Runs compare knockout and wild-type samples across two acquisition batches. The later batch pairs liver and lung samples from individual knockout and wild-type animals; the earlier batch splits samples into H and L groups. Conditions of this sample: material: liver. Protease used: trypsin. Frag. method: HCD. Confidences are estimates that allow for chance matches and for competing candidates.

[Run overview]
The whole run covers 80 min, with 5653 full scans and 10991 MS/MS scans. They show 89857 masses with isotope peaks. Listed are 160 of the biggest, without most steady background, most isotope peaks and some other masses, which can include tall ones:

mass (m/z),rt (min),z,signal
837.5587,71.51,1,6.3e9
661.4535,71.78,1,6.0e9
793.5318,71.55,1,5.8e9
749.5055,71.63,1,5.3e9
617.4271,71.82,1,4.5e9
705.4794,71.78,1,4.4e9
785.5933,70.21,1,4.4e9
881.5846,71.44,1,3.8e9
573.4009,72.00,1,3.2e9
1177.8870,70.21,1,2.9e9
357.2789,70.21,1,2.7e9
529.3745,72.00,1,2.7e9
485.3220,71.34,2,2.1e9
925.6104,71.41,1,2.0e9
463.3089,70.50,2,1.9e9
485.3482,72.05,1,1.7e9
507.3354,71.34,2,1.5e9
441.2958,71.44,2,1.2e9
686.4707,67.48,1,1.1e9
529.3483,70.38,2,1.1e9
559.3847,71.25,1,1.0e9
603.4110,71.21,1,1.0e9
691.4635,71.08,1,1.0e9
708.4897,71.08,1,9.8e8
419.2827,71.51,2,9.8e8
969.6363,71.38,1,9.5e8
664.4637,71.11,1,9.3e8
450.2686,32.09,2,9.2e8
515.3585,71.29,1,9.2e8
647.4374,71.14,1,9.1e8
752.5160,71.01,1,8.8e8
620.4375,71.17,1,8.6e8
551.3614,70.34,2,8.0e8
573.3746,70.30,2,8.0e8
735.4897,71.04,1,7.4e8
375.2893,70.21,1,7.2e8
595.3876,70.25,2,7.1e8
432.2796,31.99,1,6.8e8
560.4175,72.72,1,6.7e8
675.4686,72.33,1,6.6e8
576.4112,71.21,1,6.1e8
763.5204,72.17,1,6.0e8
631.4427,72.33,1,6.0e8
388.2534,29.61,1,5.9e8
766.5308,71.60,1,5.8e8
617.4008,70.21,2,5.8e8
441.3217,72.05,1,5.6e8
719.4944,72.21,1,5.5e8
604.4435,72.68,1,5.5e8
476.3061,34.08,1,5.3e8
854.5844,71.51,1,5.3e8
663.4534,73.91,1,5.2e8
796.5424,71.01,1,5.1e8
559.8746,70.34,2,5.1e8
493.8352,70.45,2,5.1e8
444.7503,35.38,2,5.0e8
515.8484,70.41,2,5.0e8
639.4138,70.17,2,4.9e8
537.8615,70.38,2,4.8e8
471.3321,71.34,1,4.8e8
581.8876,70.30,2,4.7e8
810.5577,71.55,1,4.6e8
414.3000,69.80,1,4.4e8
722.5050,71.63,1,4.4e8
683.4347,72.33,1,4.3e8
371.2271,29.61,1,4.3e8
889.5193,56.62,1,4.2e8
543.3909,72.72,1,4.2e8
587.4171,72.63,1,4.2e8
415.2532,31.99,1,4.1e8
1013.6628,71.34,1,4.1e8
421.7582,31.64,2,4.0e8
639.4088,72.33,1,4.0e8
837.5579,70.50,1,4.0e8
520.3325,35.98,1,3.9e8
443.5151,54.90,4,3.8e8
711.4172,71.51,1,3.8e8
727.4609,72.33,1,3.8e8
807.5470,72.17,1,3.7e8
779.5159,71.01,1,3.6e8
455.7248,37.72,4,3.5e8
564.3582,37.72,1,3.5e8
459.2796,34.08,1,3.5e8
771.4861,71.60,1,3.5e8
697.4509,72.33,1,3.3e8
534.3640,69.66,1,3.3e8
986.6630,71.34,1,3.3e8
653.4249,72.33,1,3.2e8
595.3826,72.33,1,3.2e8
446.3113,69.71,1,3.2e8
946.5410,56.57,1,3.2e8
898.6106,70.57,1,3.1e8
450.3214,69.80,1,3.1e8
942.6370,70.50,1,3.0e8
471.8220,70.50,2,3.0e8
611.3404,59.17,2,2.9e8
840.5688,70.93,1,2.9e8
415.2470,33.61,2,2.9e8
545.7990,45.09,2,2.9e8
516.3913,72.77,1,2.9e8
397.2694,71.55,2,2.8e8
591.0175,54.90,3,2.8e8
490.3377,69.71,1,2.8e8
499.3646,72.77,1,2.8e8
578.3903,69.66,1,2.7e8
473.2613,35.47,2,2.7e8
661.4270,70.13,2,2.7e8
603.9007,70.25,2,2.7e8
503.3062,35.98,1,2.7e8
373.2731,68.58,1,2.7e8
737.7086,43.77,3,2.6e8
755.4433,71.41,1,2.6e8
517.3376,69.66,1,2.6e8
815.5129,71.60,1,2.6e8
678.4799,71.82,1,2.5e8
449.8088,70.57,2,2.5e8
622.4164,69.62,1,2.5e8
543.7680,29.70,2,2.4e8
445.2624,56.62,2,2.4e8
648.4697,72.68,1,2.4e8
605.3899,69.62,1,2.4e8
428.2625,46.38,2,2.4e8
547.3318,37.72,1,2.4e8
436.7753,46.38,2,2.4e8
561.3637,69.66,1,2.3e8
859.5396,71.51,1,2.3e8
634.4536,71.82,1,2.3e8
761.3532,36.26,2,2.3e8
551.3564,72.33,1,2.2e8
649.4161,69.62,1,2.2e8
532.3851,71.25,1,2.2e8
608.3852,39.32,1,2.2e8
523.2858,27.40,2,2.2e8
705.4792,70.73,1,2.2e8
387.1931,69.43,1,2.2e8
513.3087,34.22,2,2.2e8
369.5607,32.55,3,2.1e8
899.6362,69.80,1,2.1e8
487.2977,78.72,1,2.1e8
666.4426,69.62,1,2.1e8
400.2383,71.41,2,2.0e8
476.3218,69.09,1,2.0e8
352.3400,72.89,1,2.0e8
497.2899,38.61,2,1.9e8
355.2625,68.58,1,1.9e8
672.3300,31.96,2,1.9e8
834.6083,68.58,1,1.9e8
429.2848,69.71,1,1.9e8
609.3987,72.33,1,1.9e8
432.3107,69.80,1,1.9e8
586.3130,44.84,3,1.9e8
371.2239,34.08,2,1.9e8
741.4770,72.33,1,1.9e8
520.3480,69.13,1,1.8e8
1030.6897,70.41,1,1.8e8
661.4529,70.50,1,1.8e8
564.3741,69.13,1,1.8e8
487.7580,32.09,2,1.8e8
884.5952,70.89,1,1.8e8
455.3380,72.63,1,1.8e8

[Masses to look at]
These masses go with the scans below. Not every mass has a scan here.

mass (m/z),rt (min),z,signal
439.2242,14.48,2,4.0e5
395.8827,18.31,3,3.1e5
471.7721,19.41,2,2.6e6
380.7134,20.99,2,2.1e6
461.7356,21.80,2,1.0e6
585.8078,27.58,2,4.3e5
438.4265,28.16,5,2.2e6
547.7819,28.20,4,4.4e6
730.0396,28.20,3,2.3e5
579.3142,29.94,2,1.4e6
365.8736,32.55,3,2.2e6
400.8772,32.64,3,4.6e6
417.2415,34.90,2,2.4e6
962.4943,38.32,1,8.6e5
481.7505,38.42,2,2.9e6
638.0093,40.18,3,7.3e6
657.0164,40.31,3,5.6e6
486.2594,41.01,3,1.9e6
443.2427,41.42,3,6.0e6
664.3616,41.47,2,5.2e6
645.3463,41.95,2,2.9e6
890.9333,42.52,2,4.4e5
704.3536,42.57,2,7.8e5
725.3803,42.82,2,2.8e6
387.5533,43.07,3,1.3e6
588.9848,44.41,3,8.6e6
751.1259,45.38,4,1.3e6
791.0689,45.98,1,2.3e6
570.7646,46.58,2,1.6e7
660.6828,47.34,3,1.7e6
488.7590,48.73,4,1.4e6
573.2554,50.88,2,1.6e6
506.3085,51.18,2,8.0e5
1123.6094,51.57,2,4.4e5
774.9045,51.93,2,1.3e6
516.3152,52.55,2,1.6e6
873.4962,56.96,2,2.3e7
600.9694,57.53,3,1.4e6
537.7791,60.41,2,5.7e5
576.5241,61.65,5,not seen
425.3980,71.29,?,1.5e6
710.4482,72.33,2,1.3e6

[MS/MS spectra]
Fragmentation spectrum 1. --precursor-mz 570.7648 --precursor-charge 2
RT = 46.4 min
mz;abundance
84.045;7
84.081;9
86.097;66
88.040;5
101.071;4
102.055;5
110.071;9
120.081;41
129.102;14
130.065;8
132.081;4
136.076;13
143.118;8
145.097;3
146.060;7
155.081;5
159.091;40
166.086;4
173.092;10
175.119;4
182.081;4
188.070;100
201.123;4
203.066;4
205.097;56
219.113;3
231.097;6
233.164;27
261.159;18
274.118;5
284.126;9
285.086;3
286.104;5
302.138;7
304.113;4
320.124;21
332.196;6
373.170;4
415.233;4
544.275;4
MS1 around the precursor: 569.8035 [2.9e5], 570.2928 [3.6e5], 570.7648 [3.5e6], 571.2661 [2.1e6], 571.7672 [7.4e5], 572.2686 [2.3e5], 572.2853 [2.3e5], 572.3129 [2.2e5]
Proposed peptides:
  LFATEATSDW (0.65)
Peak labels: 84.045 = E-H2O immonium, 86.097 = L/I immonium, 88.040 = D immonium, 102.055 = E immonium, 120.081 = F immonium, 145.097 = internal AT-CO, 155.081 = internal AT-H2O, 159.091 = W immonium, 173.092 = internal AT, 203.066 = internal SD, 205.097 = y1, 219.113 = internal FA, 231.097 = internal TE, 233.164 = a2, 261.159 = b2, 286.104 = internal TSD-H2O, 304.113 = internal TSD, 320.124 = y2, 332.196 = b3, 373.170 = internal ATEA, 415.233 = b4-H2O, 544.275 = b5-H2O

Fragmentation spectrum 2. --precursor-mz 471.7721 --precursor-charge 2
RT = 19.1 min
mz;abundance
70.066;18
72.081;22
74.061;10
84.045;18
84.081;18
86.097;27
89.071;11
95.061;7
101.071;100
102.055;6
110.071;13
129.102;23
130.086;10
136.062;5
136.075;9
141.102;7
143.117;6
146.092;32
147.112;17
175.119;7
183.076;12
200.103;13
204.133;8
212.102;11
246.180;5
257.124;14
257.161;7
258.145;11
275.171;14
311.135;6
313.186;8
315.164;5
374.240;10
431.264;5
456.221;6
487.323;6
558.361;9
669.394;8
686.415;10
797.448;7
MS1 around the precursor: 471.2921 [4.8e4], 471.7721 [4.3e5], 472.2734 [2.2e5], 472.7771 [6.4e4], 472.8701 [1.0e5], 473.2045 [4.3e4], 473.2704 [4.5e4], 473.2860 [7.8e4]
Proposed peptides:
  [Carbamidomethyl]-AQQALVQK (0.75)
Peak labels: 72.081 = V immonium, 84.045 = Q-NH3 immonium, 84.081 = K-NH3 immonium, 86.097 = L/I immonium, 101.071 = a1, 129.102 = y1-H2O, 130.086 = y1-NH3, 147.112 = y1, 200.103 = internal QA, 257.124 = b2, 257.161 = y2-H2O, 258.145 = y2-NH3, 275.171 = y2, 313.186 = internal QAL, 374.240 = y3, 456.221 = b4, 487.323 = y4, 558.361 = y5, 669.394 = y6-NH3, 686.415 = y6, 797.448 = y7-NH3

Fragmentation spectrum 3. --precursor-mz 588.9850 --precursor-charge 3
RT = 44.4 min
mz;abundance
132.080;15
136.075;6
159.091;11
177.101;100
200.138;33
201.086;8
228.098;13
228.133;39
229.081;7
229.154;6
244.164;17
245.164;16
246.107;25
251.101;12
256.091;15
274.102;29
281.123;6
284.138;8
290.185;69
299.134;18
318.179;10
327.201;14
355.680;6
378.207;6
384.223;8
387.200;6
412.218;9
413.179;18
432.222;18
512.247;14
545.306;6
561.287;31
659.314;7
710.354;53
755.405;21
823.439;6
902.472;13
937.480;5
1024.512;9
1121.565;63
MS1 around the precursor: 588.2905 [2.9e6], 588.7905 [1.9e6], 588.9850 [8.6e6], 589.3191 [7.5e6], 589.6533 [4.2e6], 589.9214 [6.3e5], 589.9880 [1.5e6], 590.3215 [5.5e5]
Proposed peptides:
  [Carbamidomethyl]-FINLVPSNLPHEATR (0.65)
Peak labels: 177.101 = a1, 200.138 = internal IN-CO, 201.086 = internal EA, 228.133 = internal IN, 281.123 = internal PSN-H2O, 290.185 = a2, 299.134 = internal PSN, 318.179 = b2, 327.201 = internal NLV, 355.680 = y6++, 412.218 = internal PSNL, 432.222 = b3, 545.306 = b4, 561.287 = y10++, 710.354 = y6, 823.439 = y7, 937.480 = y8, 1024.512 = y9, 1121.565 = y10

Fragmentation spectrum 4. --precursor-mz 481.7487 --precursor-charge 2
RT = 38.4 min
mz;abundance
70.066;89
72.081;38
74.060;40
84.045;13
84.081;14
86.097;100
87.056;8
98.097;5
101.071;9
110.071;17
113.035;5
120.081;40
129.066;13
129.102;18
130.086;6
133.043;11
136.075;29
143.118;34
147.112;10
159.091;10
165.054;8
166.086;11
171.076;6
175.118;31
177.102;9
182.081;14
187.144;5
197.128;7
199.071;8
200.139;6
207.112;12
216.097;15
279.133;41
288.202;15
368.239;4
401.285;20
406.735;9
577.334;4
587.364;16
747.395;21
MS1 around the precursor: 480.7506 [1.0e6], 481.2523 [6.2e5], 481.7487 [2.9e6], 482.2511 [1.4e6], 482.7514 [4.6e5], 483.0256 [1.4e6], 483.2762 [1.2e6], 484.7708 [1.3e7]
Proposed peptides:
  TNC[Carbamidomethyl]WLIR (0.99)
Peak labels: 74.060 = a1, 86.097 = L/I immonium, 87.056 = N immonium, 133.043 = C(cam) immonium, 159.091 = W immonium, 175.118 = y1, 199.071 = b2-NH3, 216.097 = b2, 288.202 = y2, 401.285 = y3, 587.364 = y4, 747.395 = y5

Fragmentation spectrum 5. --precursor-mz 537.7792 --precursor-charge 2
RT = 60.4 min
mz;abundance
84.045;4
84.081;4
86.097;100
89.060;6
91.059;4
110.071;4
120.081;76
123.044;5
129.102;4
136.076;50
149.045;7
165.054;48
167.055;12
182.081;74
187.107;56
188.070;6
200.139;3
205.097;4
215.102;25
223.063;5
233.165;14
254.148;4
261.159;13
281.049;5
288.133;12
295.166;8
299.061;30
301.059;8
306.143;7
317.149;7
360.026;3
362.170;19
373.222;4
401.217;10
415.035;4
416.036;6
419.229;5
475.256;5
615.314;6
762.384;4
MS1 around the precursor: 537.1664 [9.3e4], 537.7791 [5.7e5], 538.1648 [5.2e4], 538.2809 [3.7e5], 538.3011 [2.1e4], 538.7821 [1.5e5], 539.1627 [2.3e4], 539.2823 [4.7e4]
Proposed peptides:
  DVFLGTFLY (0.99)
Peak labels: 86.097 = L/I immonium, 120.081 = F immonium, 136.076 = Y immonium, 182.081 = y1, 187.107 = a2, 215.102 = b2, 233.165 = internal FL-CO, 261.159 = internal FL, 288.133 = internal GTF-H2O, 295.166 = y2, 306.143 = internal GTF, 362.170 = b3, 419.229 = internal FLGT, 475.256 = b4, 615.314 = b6-H2O, 762.384 = b7-H2O

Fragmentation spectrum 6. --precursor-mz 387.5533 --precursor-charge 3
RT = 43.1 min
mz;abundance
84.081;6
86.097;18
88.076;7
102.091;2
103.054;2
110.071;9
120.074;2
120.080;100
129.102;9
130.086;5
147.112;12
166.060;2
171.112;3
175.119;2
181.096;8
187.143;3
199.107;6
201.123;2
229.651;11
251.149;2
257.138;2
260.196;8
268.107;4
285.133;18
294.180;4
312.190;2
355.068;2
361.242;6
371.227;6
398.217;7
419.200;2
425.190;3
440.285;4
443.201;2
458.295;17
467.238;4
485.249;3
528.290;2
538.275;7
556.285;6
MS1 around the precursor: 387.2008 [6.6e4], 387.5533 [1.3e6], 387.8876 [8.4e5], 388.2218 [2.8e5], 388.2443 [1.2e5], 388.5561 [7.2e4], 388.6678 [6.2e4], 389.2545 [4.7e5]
Proposed peptides:
  FHISAFPTLK (0.99)
Peak labels: 84.081 = K-NH3 immonium, 86.097 = L/I immonium, 110.071 = H immonium, 120.080 = F immonium, 129.102 = y1-H2O, 130.086 = y1-NH3, 147.112 = y1, 171.112 = internal PT-CO, 181.096 = internal PT-H2O, 199.107 = internal PT, 201.123 = internal IS, 229.651 = y4++, 251.149 = internal HI, 257.138 = a2, 260.196 = y2, 285.133 = b2, 294.180 = y5-H2O++, 312.190 = internal PTL, 361.242 = y3, 398.217 = b3, 440.285 = y4-H2O, 458.295 = y4, 467.238 = b4-H2O, 485.249 = b4, 528.290 = a5, 538.275 = b5-H2O, 556.285 = b5

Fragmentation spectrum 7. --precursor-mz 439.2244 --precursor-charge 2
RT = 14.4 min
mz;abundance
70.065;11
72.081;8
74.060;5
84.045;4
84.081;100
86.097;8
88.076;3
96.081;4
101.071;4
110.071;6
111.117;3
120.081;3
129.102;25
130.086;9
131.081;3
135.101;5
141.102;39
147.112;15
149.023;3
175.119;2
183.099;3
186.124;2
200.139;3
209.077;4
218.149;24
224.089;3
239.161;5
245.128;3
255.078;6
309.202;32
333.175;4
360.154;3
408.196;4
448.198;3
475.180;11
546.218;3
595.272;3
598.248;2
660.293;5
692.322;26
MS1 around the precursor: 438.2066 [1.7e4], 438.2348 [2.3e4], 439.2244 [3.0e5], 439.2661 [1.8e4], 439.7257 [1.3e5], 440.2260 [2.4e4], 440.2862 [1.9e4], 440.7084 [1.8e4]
Proposed peptides:
  [Carbamidomethyl]-KPFDDAK (0.90)
Peak labels: 70.065 = P immonium, 84.081 = K-NH3 immonium, 120.081 = F immonium, 129.102 = y1-H2O, 130.086 = y1-NH3, 147.112 = y1, 186.124 = b1, 200.139 = y2-H2O, 218.149 = y2, 333.175 = y3, 360.154 = internal PFD, 448.198 = y4, 475.180 = internal PFDD, 546.218 = internal PFDDA, 595.272 = y5, 660.293 = b5, 692.322 = y6

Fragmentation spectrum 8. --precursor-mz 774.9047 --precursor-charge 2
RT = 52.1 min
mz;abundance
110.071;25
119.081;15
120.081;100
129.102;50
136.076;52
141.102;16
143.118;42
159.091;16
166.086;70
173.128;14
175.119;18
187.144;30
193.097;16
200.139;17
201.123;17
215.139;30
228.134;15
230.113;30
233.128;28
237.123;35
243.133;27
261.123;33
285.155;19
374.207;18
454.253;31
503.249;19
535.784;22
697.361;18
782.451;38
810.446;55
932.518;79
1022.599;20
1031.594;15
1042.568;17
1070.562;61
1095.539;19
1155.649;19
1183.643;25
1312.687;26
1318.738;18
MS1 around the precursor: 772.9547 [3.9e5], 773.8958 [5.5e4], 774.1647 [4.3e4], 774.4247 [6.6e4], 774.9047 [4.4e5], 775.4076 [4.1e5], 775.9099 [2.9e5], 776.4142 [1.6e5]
Proposed peptides:
  LSDRPQLPYLEAF (0.99)
Peak labels: 120.081 = F immonium, 136.076 = Y immonium, 166.086 = y1, 173.128 = a2, 201.123 = b2, 215.139 = internal LE-CO, 233.128 = internal PY-CO, 237.123 = y2, 243.133 = internal LE, 261.123 = internal PY, 374.207 = internal LPY, 454.253 = b8++, 503.249 = internal PYLE, 535.784 = b9++, 697.361 = b6, 782.451 = a7, 810.446 = b7, 1042.568 = a9, 1070.562 = b9, 1155.649 = a10, 1183.643 = b10, 1312.687 = b11

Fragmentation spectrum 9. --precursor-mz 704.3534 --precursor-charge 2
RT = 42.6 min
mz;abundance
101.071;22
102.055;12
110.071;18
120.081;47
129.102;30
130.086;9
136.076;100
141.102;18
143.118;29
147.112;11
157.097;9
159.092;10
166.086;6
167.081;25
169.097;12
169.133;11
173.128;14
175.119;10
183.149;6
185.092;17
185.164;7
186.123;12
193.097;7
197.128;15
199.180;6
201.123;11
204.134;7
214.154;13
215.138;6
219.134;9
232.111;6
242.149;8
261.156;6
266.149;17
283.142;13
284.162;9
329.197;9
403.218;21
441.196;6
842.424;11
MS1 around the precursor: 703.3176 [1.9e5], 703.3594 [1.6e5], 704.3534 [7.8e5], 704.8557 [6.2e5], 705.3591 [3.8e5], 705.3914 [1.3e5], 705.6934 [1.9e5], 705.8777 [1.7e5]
Proposed peptides:
  QIDTLAAEYPSVT (0.65)
Peak labels: 101.071 = a1, 102.055 = y1-H2O, 136.076 = Y immonium, 201.123 = y2-H2O, 214.154 = a2, 219.134 = y2, 242.149 = b2, 266.149 = internal PSV-H2O, 284.162 = internal PSV, 403.218 = y4, 441.196 = b4-NH3, 842.424 = b8

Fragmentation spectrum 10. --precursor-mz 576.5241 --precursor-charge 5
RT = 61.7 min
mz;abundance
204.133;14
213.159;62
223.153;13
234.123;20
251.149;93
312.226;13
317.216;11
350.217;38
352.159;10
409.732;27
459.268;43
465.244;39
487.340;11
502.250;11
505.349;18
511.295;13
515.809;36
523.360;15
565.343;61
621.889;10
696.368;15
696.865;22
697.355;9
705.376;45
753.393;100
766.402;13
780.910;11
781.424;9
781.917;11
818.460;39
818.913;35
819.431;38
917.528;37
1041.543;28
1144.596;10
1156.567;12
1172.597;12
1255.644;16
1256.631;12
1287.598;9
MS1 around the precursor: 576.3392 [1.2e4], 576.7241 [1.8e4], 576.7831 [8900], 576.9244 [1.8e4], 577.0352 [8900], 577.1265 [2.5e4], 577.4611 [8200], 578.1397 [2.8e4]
Proposed peptides:
  LHVDPENFRLLGNMIVIVLGHH[Carbamidomethyl]LGK (0.70)
Peak labels: 204.133 = y2, 213.159 = internal IV, 223.153 = a2, 251.149 = b2, 312.226 = internal VIV, 317.216 = y3, 350.217 = b3, 352.159 = internal HVD, 409.732 = y7++, 459.268 = y8++, 465.244 = b4, 502.250 = internal LGHH[Carbamidomethyl], 511.295 = y4, 515.809 = y9++, 565.343 = y10++, 621.889 = y11++, 696.368 = b12++, 696.865 = b12++ isotope, 705.376 = y6, 753.393 = b13++, 818.460 = y7, 818.913 = b14++, 917.528 = y8

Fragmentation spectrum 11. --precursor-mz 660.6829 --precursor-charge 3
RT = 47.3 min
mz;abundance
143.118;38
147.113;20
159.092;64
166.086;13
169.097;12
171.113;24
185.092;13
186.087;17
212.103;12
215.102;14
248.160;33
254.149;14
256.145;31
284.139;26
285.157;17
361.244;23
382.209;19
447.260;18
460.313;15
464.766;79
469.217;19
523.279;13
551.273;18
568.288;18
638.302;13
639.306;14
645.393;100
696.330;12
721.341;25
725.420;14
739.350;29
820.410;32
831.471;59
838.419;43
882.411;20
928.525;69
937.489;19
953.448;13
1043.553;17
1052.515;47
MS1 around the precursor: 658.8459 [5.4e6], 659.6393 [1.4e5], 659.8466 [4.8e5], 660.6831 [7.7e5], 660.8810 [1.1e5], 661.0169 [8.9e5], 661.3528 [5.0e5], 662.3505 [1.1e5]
Proposed peptides:
  VAWGHSTVVDPWGQVLTK (0.99)
Peak labels: 143.118 = a2, 147.113 = y1, 159.092 = W immonium, 171.113 = b2, 186.087 = internal GQ, 215.102 = internal VD, 248.160 = y2, 256.145 = internal PW-CO, 284.139 = internal PW, 285.157 = internal GQV, 361.244 = y3, 460.313 = y4, 464.766 = y8++, 469.217 = internal PWGQ, 523.279 = a5, 551.273 = b5, 568.288 = internal PWGQV, 638.302 = b6, 645.393 = y6, 721.341 = b7-H2O, 739.350 = b7, 820.410 = b8-H2O, 831.471 = y7, 838.419 = b8, 928.525 = y8, 937.489 = b9, 1043.553 = y9, 1052.515 = b10

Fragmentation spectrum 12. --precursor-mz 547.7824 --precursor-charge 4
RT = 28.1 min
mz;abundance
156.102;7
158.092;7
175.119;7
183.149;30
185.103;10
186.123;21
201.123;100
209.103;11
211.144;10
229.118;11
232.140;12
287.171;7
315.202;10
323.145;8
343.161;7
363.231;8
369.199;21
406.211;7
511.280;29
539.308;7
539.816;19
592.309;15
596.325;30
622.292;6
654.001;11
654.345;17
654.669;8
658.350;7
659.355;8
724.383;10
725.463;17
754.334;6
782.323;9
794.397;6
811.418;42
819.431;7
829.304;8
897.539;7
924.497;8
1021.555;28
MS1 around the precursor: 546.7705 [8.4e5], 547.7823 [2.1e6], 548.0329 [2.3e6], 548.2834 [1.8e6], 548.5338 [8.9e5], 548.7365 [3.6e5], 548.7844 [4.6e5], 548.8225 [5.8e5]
Proposed peptides:
  DINAHAC[Carbamidomethyl]VTGKPISQGGIHGR (0.99)
Peak labels: 158.092 = y1-NH3, 175.119 = y1, 183.149 = internal PI-CO, 185.103 = y3++, 186.123 = internal GK, 201.123 = a2, 209.103 = internal AH, 211.144 = internal PI, 229.118 = b2, 232.140 = y2, 287.171 = internal TGK, 323.145 = internal NAH, 343.161 = b3, 369.199 = y3, 406.211 = y8++, 511.280 = y10++, 539.308 = y5, 592.309 = y17+++, 596.325 = y6, 622.292 = b6, 654.001 = y19+++, 724.383 = y7, 782.323 = b7, 811.418 = y8, 819.431 = y16++, 924.497 = y9, 1021.555 = y10

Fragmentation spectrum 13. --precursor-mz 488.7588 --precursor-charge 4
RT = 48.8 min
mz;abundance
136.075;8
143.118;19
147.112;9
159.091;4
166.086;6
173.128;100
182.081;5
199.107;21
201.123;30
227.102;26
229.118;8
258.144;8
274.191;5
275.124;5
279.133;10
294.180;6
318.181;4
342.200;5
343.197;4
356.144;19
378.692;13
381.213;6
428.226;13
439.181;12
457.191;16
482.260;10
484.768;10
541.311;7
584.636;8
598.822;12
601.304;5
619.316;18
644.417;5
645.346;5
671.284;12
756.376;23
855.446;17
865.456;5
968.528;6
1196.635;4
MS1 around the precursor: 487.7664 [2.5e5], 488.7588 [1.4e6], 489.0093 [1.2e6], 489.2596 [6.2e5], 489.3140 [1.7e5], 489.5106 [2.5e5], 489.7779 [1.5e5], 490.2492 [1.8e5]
Proposed peptides:
  SLPEETVDLIVHHTSFK (0.99)
Peak labels: 147.112 = y1, 173.128 = a2, 199.107 = internal PE-CO, 201.123 = b2, 227.102 = internal PE, 229.118 = internal DL, 275.124 = internal HH, 294.180 = y2, 342.200 = internal DLI, 356.144 = internal PEE, 378.692 = y6++, 381.213 = y3, 428.226 = y7++, 457.191 = internal PEET, 482.260 = y4, 484.768 = y8++, 541.311 = y9++, 584.636 = y15+++, 598.822 = y10++, 601.304 = y5-H2O, 619.316 = y5, 671.284 = internal PEETVD, 756.376 = b7, 855.446 = y7, 968.528 = y8, 1196.635 = b11

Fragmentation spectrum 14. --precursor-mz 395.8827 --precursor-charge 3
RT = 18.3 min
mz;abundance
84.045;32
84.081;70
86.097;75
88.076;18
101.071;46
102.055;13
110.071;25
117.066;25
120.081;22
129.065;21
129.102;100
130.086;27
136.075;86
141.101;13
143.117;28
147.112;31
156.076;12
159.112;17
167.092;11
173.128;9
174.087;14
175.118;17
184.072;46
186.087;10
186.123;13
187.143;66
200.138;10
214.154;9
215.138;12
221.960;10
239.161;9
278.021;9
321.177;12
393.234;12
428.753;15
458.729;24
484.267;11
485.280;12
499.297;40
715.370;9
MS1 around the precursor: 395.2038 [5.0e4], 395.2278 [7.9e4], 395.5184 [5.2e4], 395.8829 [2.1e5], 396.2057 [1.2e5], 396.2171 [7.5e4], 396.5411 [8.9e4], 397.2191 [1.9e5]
Proposed peptides:
  [Carbamidomethyl]-SGQASAKPNLR (0.40)
Peak labels: 84.045 = Q-NH3 immonium, 84.081 = K-NH3 immonium, 86.097 = L/I immonium, 101.071 = Q immonium, 117.066 = a1, 174.087 = a2, 175.118 = y1, 184.072 = b2-H2O, 393.234 = y7++, 428.753 = y8++, 484.267 = y9-NH3++, 499.297 = y4

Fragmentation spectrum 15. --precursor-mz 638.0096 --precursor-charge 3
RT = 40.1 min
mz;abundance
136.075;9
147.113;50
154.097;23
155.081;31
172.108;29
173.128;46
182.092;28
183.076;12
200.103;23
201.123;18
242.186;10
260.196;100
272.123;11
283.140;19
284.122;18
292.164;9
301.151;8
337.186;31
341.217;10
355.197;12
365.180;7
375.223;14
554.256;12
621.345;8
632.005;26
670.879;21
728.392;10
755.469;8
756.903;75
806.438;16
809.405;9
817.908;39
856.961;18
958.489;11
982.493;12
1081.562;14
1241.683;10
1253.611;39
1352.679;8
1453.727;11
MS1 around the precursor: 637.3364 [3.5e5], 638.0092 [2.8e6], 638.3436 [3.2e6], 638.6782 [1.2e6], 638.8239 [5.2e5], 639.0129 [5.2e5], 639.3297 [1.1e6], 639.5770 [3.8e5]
Proposed peptides:
  QATVGDVNTDRPGLLDLK (0.99)
Peak labels: 147.113 = y1, 155.081 = internal PG, 172.108 = a2, 173.128 = internal TV-CO, 182.092 = b2-H2O, 183.076 = b2-NH3, 200.103 = b2, 201.123 = internal TV, 242.186 = y2-H2O, 260.196 = y2, 272.123 = internal VGD, 283.140 = b3-H2O, 284.122 = b3-NH3, 301.151 = b3, 375.223 = y3, 554.256 = b6-H2O, 621.345 = y11++, 632.005 = precursor-H2O+++, 670.879 = y12++, 728.392 = y13++, 755.469 = y7, 756.903 = y14++, 806.438 = y15++, 817.908 = b16-H2O++, 856.961 = y16++, 1241.683 = y11

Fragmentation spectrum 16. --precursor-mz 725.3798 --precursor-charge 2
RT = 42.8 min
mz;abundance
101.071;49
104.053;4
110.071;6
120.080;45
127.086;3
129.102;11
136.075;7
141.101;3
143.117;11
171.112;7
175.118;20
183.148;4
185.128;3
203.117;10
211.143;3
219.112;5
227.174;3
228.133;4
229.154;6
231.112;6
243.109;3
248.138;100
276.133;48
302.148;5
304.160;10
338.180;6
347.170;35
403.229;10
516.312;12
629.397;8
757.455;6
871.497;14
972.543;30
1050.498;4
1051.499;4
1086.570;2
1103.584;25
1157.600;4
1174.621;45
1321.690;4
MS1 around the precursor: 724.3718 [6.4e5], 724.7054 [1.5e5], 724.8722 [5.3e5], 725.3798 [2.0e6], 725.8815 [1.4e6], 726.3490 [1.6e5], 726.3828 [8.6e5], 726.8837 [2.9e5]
Proposed peptides:
  [Carbamidomethyl]-AFAMTNQILVER (0.85)
Peak labels: 101.071 = a1, 104.053 = M immonium, 120.080 = F immonium, 175.118 = y1, 219.112 = internal FA, 227.174 = internal IL, 243.109 = internal NQ, 248.138 = a2, 276.133 = b2, 304.160 = y2, 347.170 = b3, 403.229 = y3, 516.312 = y4, 629.397 = y5, 757.455 = y6, 871.497 = y7, 972.543 = y8, 1103.584 = y9, 1157.600 = y10-NH3, 1174.621 = y10, 1321.690 = y11

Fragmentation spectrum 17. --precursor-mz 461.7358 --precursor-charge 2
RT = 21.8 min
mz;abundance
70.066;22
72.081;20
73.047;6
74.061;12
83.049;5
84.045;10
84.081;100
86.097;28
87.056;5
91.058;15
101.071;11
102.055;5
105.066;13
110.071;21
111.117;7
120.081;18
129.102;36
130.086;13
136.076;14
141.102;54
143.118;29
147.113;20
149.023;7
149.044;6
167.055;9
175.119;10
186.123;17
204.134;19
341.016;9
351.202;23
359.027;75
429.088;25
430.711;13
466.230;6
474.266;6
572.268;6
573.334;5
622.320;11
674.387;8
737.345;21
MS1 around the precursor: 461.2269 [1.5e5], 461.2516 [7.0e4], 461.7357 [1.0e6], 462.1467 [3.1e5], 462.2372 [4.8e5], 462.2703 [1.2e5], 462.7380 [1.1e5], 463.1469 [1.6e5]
Proposed peptides:
  [Carbamidomethyl]-KDGVDFGK (0.75)
Peak labels: 72.081 = V immonium, 84.081 = K-NH3 immonium, 120.081 = F immonium, 129.102 = y1-H2O, 130.086 = y1-NH3, 147.113 = y1, 186.123 = b1, 204.134 = y2, 351.202 = y3, 466.230 = y4, 572.268 = b5, 622.320 = y6, 737.345 = y7

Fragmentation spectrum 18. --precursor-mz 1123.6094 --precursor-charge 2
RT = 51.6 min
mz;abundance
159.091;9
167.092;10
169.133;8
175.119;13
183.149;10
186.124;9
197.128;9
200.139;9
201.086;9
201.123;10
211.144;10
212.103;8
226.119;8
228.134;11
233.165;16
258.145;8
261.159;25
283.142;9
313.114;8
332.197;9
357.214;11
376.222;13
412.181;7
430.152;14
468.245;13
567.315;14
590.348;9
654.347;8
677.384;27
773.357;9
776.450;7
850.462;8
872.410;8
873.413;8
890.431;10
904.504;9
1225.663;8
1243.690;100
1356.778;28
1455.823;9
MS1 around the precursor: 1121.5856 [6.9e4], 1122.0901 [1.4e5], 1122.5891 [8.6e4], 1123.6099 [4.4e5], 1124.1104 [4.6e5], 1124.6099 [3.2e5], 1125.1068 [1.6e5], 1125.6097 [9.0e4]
Proposed peptides:
  IFAENDTVIPLEQVSTLTQK (0.90)
Peak labels: 183.149 = internal IP-CO, 200.139 = internal QV-CO, 201.086 = internal AE, 201.123 = internal TV, 211.144 = internal IP, 228.134 = internal QV, 233.165 = a2, 258.145 = y2-NH3, 261.159 = b2, 332.197 = b3, 376.222 = y3, 468.245 = internal PLEQ, 567.315 = internal PLEQV, 590.348 = y5, 654.347 = internal PLEQVS, 677.384 = y6, 773.357 = b7-H2O, 776.450 = y7, 872.410 = b8-H2O, 873.413 = b8-NH3, 890.431 = b8, 904.504 = y8, 1225.663 = y11-H2O, 1243.690 = y11, 1356.778 = y12, 1455.823 = y13

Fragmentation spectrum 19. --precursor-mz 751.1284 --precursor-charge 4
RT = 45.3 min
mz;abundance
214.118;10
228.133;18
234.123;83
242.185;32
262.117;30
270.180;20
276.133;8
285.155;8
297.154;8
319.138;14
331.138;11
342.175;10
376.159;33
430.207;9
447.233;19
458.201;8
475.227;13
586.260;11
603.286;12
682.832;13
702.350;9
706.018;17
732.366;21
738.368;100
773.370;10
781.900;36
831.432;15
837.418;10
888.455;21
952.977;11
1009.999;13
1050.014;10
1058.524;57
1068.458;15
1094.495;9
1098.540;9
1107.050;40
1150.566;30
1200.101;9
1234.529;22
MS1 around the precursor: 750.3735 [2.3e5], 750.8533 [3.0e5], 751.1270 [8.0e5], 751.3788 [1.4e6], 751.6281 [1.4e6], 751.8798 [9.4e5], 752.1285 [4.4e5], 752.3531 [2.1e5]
Proposed peptides:
  [Carbamidomethyl]-GFGGVQVSPPNENVVVHNPSRPWWER (0.70)
Peak labels: 214.118 = internal NV, 228.133 = internal VQ, 234.123 = a2, 262.117 = b2, 285.155 = internal GVQ, 319.138 = b3, 342.175 = internal GGVQ, 376.159 = b4, 447.233 = a5, 475.227 = b5, 586.260 = b6-NH3, 603.286 = b6, 682.832 = y10++, 702.350 = b7, 706.018 = y17+++, 732.366 = y11++, 738.368 = y18+++, 773.370 = y5, 781.900 = y12++, 831.432 = y13++, 888.455 = y14++, 952.977 = y15++, 1009.999 = y16++, 1050.014 = y17-NH3++, 1058.524 = y17++, 1098.540 = y18-NH3++, 1107.050 = y18++, 1150.566 = y19++, 1200.101 = y20++

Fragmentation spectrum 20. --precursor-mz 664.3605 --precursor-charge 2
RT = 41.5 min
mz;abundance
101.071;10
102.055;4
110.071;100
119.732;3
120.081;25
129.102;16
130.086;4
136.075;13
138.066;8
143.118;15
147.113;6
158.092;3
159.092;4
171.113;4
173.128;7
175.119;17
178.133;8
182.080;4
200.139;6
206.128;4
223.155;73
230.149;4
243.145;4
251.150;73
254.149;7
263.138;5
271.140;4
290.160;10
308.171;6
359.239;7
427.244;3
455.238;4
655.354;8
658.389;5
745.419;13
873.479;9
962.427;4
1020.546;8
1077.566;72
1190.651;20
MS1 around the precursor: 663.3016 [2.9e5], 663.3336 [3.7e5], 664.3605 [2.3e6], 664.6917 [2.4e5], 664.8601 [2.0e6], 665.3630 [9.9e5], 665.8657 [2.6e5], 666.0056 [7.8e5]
Proposed peptides:
  HLGFQSAVEALR (0.99)
Peak labels: 101.071 = Q immonium, 102.055 = E immonium, 110.071 = H immonium, 120.081 = F immonium, 143.118 = internal LG-CO, 158.092 = y1-NH3, 171.113 = internal LG, 175.119 = y1, 223.155 = a2, 251.150 = b2, 290.160 = b3-H2O, 308.171 = b3, 359.239 = y3, 427.244 = a4, 455.238 = b4, 655.354 = precursor-H2O++, 658.389 = y6, 745.419 = y7, 873.479 = y8, 1020.546 = y9, 1077.566 = y10, 1190.651 = y11

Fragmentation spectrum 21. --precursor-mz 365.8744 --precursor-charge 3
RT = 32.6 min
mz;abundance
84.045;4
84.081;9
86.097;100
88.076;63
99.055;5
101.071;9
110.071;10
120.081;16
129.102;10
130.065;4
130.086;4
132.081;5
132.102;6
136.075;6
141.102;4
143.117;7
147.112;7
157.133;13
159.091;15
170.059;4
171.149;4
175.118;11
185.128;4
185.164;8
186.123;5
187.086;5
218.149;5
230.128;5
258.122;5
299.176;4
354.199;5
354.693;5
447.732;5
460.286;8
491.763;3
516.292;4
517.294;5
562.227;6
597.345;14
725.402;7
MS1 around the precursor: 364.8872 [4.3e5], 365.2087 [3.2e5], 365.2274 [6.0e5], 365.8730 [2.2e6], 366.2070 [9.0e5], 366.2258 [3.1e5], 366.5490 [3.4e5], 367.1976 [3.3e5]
Proposed peptides:
  LAWQHTALR (0.99)
Peak labels: 84.045 = Q-NH3 immonium, 86.097 = L/I immonium, 101.071 = Q immonium, 110.071 = H immonium, 157.133 = a2, 159.091 = W immonium, 175.118 = y1, 185.128 = b2, 230.128 = internal AW-CO, 258.122 = internal AW, 299.176 = y5++, 354.199 = y6-H2O++, 354.693 = y6-NH3++, 447.732 = y7-NH3++, 460.286 = y4, 491.763 = y8++, 597.345 = y5, 725.402 = y6

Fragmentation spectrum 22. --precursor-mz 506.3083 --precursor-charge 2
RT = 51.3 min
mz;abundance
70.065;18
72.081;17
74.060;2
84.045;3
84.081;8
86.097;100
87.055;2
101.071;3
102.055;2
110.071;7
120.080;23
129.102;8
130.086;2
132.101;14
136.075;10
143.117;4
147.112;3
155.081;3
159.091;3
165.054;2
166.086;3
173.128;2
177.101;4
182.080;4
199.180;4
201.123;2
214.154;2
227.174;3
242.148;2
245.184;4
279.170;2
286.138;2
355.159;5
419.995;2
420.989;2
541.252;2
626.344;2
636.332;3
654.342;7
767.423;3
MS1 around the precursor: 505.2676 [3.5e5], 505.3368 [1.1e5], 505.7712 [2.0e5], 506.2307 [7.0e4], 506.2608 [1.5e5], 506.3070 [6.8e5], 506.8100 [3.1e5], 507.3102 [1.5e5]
Proposed peptides:
  IPEQSVLLL (0.35)
Peak labels: 70.065 = P immonium, 72.081 = V immonium, 84.045 = E-H2O immonium, 86.097 = L/I immonium, 101.071 = Q immonium, 102.055 = E immonium, 132.101 = y1, 227.174 = y2-H2O, 245.184 = y2, 355.159 = internal PEQ, 636.332 = b6-H2O, 654.342 = b6, 767.423 = b7

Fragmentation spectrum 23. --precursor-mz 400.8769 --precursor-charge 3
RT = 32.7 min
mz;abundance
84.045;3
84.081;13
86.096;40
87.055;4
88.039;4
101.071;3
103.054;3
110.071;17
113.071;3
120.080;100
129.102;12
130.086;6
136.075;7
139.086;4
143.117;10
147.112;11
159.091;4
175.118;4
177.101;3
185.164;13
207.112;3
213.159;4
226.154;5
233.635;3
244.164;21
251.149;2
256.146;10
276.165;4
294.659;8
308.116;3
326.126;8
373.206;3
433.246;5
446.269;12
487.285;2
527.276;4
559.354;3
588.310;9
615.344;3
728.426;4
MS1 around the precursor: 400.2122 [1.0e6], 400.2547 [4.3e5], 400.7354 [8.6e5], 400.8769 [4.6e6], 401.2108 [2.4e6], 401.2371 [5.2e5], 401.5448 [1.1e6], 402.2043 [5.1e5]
Proposed peptides:
  FGMHLQAATPK (0.99)
Peak labels: 84.045 = Q-NH3 immonium, 84.081 = K-NH3 immonium, 86.096 = L/I immonium, 101.071 = Q immonium, 110.071 = H immonium, 120.080 = F immonium, 129.102 = y1-H2O, 130.086 = y1-NH3, 147.112 = y1, 177.101 = a2, 226.154 = y2-H2O, 244.164 = y2, 251.149 = internal HL, 326.126 = internal GMH, 433.246 = y8++, 487.285 = y5, 527.276 = y10++, 615.344 = y6, 728.426 = y7

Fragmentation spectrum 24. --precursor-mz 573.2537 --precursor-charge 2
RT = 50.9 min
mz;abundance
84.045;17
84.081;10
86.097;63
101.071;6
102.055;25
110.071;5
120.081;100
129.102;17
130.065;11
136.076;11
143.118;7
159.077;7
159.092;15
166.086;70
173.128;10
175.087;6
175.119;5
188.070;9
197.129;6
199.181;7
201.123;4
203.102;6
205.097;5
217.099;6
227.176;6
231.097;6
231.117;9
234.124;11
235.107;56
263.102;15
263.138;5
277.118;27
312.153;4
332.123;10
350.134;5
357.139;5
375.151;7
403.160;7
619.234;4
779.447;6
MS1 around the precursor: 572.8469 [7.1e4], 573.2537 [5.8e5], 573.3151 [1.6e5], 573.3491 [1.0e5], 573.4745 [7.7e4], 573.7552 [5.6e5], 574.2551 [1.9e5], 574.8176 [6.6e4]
Proposed peptides:
  DFSATDLTEF (0.55)
Peak labels: 84.045 = E-H2O immonium, 86.097 = L/I immonium, 102.055 = E immonium, 120.081 = F immonium, 159.077 = internal SA, 166.086 = y1, 203.102 = internal TE-CO, 231.097 = internal TE, 235.107 = a2, 263.102 = b2, 277.118 = y2-H2O, 332.123 = b3-H2O, 350.134 = b3, 375.151 = internal SATD, 403.160 = b4-H2O, 619.234 = b6-H2O

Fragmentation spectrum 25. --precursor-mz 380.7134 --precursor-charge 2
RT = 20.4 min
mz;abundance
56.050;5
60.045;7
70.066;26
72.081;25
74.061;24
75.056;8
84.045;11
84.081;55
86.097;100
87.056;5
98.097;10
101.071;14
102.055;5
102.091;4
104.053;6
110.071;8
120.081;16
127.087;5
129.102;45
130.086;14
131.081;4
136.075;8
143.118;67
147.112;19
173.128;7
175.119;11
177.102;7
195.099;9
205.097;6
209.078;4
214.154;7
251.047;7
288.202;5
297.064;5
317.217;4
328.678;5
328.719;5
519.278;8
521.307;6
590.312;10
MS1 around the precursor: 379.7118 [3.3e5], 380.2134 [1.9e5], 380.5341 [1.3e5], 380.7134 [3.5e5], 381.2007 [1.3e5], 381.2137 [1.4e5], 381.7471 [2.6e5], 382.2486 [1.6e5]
Proposed peptides:
  [Carbamidomethyl]-IASDGLK (0.75)
Peak labels: 60.045 = S immonium, 84.081 = K-NH3 immonium, 86.097 = L/I immonium, 129.102 = y1-H2O, 130.086 = y1-NH3, 143.118 = a1, 147.112 = y1, 214.154 = a2, 317.217 = y3, 519.278 = y5, 590.312 = y6

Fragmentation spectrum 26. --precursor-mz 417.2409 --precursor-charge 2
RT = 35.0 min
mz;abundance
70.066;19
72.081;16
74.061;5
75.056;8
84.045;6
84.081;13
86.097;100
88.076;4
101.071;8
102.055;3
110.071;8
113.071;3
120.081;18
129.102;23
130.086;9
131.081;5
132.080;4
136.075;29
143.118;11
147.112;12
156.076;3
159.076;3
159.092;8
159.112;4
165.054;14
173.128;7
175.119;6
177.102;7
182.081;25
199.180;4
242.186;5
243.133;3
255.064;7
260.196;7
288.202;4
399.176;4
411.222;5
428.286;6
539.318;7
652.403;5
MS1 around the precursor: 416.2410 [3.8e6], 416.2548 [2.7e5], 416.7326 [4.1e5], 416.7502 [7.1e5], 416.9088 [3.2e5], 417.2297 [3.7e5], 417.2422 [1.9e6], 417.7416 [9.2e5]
Proposed peptides:
  KPLEALY (0.25)
Peak labels: 70.066 = P immonium, 84.045 = E-H2O immonium, 84.081 = K-NH3 immonium, 86.097 = L/I immonium, 102.055 = E immonium, 136.075 = Y immonium, 182.081 = y1, 243.133 = internal LE, 411.222 = internal PLEA, 539.318 = b5, 652.403 = b6

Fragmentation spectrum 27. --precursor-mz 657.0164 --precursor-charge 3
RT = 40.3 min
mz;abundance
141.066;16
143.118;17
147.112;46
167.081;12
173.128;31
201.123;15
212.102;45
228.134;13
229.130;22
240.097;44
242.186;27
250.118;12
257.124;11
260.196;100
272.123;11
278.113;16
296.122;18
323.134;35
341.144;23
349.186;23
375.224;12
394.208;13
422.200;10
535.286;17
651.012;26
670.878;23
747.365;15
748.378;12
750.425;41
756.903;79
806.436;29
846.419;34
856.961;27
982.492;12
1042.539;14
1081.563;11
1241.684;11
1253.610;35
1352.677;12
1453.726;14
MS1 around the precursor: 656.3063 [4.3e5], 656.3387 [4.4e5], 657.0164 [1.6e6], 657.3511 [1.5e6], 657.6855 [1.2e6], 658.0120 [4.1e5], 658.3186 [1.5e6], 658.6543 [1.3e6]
Proposed peptides:
  [Carbamidomethyl]-QATVGDVNTDRPGLLDLK (0.25)
Peak labels: 147.112 = y1, 173.128 = internal TV-CO, 201.123 = internal TV, 229.130 = a2, 240.097 = b2-NH3, 242.186 = y2-H2O, 257.124 = b2, 260.196 = y2, 272.123 = internal VGD, 341.144 = b3-NH3, 375.224 = y3, 651.012 = precursor-H2O+++, 670.878 = y12++, 756.903 = y14++, 806.436 = y15++, 846.419 = b16-H2O++, 856.961 = y16++, 1241.684 = y11

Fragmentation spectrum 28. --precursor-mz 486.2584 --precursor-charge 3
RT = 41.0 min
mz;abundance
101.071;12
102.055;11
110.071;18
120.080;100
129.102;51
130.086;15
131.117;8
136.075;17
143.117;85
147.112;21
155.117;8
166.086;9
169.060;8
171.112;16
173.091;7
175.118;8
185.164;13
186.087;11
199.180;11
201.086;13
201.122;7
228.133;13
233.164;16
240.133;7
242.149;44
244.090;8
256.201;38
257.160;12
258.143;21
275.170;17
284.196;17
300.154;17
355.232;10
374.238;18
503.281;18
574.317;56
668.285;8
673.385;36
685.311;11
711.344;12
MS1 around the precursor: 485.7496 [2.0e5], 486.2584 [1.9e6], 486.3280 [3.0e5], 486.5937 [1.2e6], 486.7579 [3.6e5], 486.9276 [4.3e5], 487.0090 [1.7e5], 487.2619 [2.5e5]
Proposed peptides:
  ANEELAGVVAEVQK (0.99)
Peak labels: 101.071 = Q immonium, 102.055 = E immonium, 129.102 = y1-H2O, 130.086 = y1-NH3, 147.112 = y1, 169.060 = b2-NH3, 186.087 = b2, 228.133 = internal AGV, 242.149 = internal LAG, 257.160 = y2-H2O, 258.143 = y2-NH3, 275.170 = y2, 300.154 = internal VAE, 374.238 = y3, 503.281 = y4, 574.317 = y5, 668.285 = b7-NH3, 673.385 = y6, 685.311 = b7

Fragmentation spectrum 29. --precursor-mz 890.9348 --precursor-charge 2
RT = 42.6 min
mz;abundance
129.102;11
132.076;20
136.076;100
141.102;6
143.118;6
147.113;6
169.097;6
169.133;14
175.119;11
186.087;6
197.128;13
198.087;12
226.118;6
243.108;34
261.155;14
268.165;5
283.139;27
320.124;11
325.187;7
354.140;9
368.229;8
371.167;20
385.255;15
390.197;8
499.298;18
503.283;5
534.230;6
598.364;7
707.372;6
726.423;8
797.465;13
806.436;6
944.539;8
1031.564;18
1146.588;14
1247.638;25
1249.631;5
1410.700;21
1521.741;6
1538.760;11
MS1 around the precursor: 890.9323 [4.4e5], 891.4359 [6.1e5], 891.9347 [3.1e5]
Proposed peptides:
  [Carbamidomethyl]-GQQYTDSFAQVNPLR (0.70)
Peak labels: 136.076 = Y immonium, 175.119 = y1, 243.108 = b2, 325.187 = internal NPL, 354.140 = b3-NH3, 368.229 = y3-NH3, 371.167 = b3, 385.255 = y3, 499.298 = y4, 534.230 = b4, 598.364 = y5, 726.423 = y6, 797.465 = y7, 1031.564 = y9, 1146.588 = y10, 1247.638 = y11, 1410.700 = y12, 1521.741 = y13-NH3, 1538.760 = y13

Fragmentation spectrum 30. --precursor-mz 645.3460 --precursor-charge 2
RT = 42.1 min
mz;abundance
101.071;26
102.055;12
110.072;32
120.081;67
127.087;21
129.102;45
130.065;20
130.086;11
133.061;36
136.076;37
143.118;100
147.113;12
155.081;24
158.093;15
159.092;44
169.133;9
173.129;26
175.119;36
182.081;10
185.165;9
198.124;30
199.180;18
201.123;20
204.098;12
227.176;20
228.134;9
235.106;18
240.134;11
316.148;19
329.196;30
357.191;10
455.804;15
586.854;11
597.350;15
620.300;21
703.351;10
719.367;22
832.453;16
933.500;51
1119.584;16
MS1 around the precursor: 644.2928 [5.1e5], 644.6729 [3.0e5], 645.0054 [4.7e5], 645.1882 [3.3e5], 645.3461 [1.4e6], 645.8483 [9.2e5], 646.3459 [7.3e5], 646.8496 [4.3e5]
Proposed peptides:
  [Carbamidomethyl]-LWTLVSEQTR (0.85)
Peak labels: 101.071 = Q immonium, 102.055 = E immonium, 143.118 = a1, 158.093 = y1-NH3, 159.092 = W immonium, 175.119 = y1, 316.148 = internal VSE, 329.196 = a2, 357.191 = b2, 620.300 = y5, 719.367 = y6, 832.453 = y7, 933.500 = y8, 1119.584 = y9

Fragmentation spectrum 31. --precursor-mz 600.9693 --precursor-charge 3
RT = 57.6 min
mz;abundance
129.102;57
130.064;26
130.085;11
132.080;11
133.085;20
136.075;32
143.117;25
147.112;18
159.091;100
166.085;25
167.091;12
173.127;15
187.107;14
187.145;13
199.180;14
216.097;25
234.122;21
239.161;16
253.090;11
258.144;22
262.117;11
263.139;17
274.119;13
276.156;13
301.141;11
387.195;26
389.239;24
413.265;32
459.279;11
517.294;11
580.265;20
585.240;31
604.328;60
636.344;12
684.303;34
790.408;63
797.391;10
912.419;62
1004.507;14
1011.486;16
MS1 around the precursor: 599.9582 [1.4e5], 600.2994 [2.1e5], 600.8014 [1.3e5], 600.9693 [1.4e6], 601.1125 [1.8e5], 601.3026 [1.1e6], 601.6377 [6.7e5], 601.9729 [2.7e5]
Proposed peptides:
  NFAHDVLDVWSQLEK (0.99)
Peak labels: 129.102 = y1-H2O, 130.085 = y1-NH3, 147.112 = y1, 159.091 = W immonium, 216.097 = internal SQ, 234.122 = a2, 253.090 = internal HD, 258.144 = y2-H2O, 262.117 = b2, 274.119 = internal WS, 276.156 = y2, 387.195 = y6-NH3++, 389.239 = y3, 517.294 = y4, 585.240 = b5, 604.328 = y5, 684.303 = b6, 790.408 = y6, 797.391 = b7, 912.419 = b8, 1004.507 = y8, 1011.486 = b9

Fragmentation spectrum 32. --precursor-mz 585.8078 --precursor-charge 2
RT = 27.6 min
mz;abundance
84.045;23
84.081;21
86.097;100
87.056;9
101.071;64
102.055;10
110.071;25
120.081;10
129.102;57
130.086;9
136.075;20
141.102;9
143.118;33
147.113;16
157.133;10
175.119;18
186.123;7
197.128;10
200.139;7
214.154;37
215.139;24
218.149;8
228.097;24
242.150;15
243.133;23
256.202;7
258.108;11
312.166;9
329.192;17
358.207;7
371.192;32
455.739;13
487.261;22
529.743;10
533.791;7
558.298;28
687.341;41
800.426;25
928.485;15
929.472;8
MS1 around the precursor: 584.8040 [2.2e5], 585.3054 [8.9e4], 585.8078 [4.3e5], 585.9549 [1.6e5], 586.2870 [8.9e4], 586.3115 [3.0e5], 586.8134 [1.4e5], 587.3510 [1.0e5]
Proposed peptides:
  IEQIEAGTPGR (0.99)
Peak labels: 84.045 = E-H2O immonium, 86.097 = L/I immonium, 101.071 = Q immonium, 102.055 = E immonium, 175.119 = y1, 214.154 = internal QI-CO, 215.139 = a2, 242.150 = internal QI, 243.133 = b2, 258.108 = internal EQ, 312.166 = y3-NH3, 329.192 = y3, 371.192 = b3, 455.739 = y9-H2O++, 487.261 = y5, 558.298 = y6, 687.341 = y7, 800.426 = y8, 928.485 = y9

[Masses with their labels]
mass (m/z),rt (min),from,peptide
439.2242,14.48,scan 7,[Carbamidomethyl]-KPFDDAK
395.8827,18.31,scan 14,[Carbamidomethyl]-SGQASAKPNLR (only a guess)
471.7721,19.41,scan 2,[Carbamidomethyl]-AQQALVQK (uncertain)
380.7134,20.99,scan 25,[Carbamidomethyl]-IASDGLK (uncertain)
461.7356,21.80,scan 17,[Carbamidomethyl]-KDGVDFGK (uncertain)
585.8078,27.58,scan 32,IEQIEAGTPGR
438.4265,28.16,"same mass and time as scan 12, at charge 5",DINAHAC[Carbamidomethyl]VTGKPISQGGIHGR
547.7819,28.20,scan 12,DINAHAC[Carbamidomethyl]VTGKPISQGGIHGR
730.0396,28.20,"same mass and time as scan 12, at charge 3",DINAHAC[Carbamidomethyl]VTGKPISQGGIHGR
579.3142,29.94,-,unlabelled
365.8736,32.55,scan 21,LAWQHTALR
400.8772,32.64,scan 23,FGMHLQAATPK
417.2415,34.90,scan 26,KPLEALY (only a guess)
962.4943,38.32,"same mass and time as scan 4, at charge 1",TNC[Carbamidomethyl]WLIR
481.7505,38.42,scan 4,TNC[Carbamidomethyl]WLIR
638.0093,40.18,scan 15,QATVGDVNTDRPGLLDLK
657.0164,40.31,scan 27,[Carbamidomethyl]-QATVGDVNTDRPGLLDLK (only a guess)
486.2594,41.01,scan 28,ANEELAGVVAEVQK
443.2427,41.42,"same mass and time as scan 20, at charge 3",HLGFQSAVEALR
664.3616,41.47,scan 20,HLGFQSAVEALR
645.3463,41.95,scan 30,[Carbamidomethyl]-LWTLVSEQTR
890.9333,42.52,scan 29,[Carbamidomethyl]-GQQYTDSFAQVNPLR (uncertain)
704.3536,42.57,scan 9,QIDTLAAEYPSVT (uncertain)
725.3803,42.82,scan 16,[Carbamidomethyl]-AFAMTNQILVER
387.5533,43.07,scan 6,FHISAFPTLK
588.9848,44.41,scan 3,[Carbamidomethyl]-FINLVPSNLPHEATR (uncertain)
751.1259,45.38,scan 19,[Carbamidomethyl]-GFGGVQVSPPNENVVVHNPSRPWWER (uncertain)
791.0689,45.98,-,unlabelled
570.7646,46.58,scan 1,LFATEATSDW (uncertain)
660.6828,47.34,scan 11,VAWGHSTVVDPWGQVLTK
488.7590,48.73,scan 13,SLPEETVDLIVHHTSFK
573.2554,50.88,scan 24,DFSATDLTEF (uncertain)
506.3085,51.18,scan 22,IPEQSVLLL (only a guess)
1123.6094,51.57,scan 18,IFAENDTVIPLEQVSTLTQK
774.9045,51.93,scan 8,LSDRPQLPYLEAF
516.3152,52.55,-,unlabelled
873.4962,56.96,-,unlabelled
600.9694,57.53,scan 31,NFAHDVLDVWSQLEK
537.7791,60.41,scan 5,DVFLGTFLY
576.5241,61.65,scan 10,LHVDPENFRLLGNMIVIVLGHH[Carbamidomethyl]LGK (uncertain)
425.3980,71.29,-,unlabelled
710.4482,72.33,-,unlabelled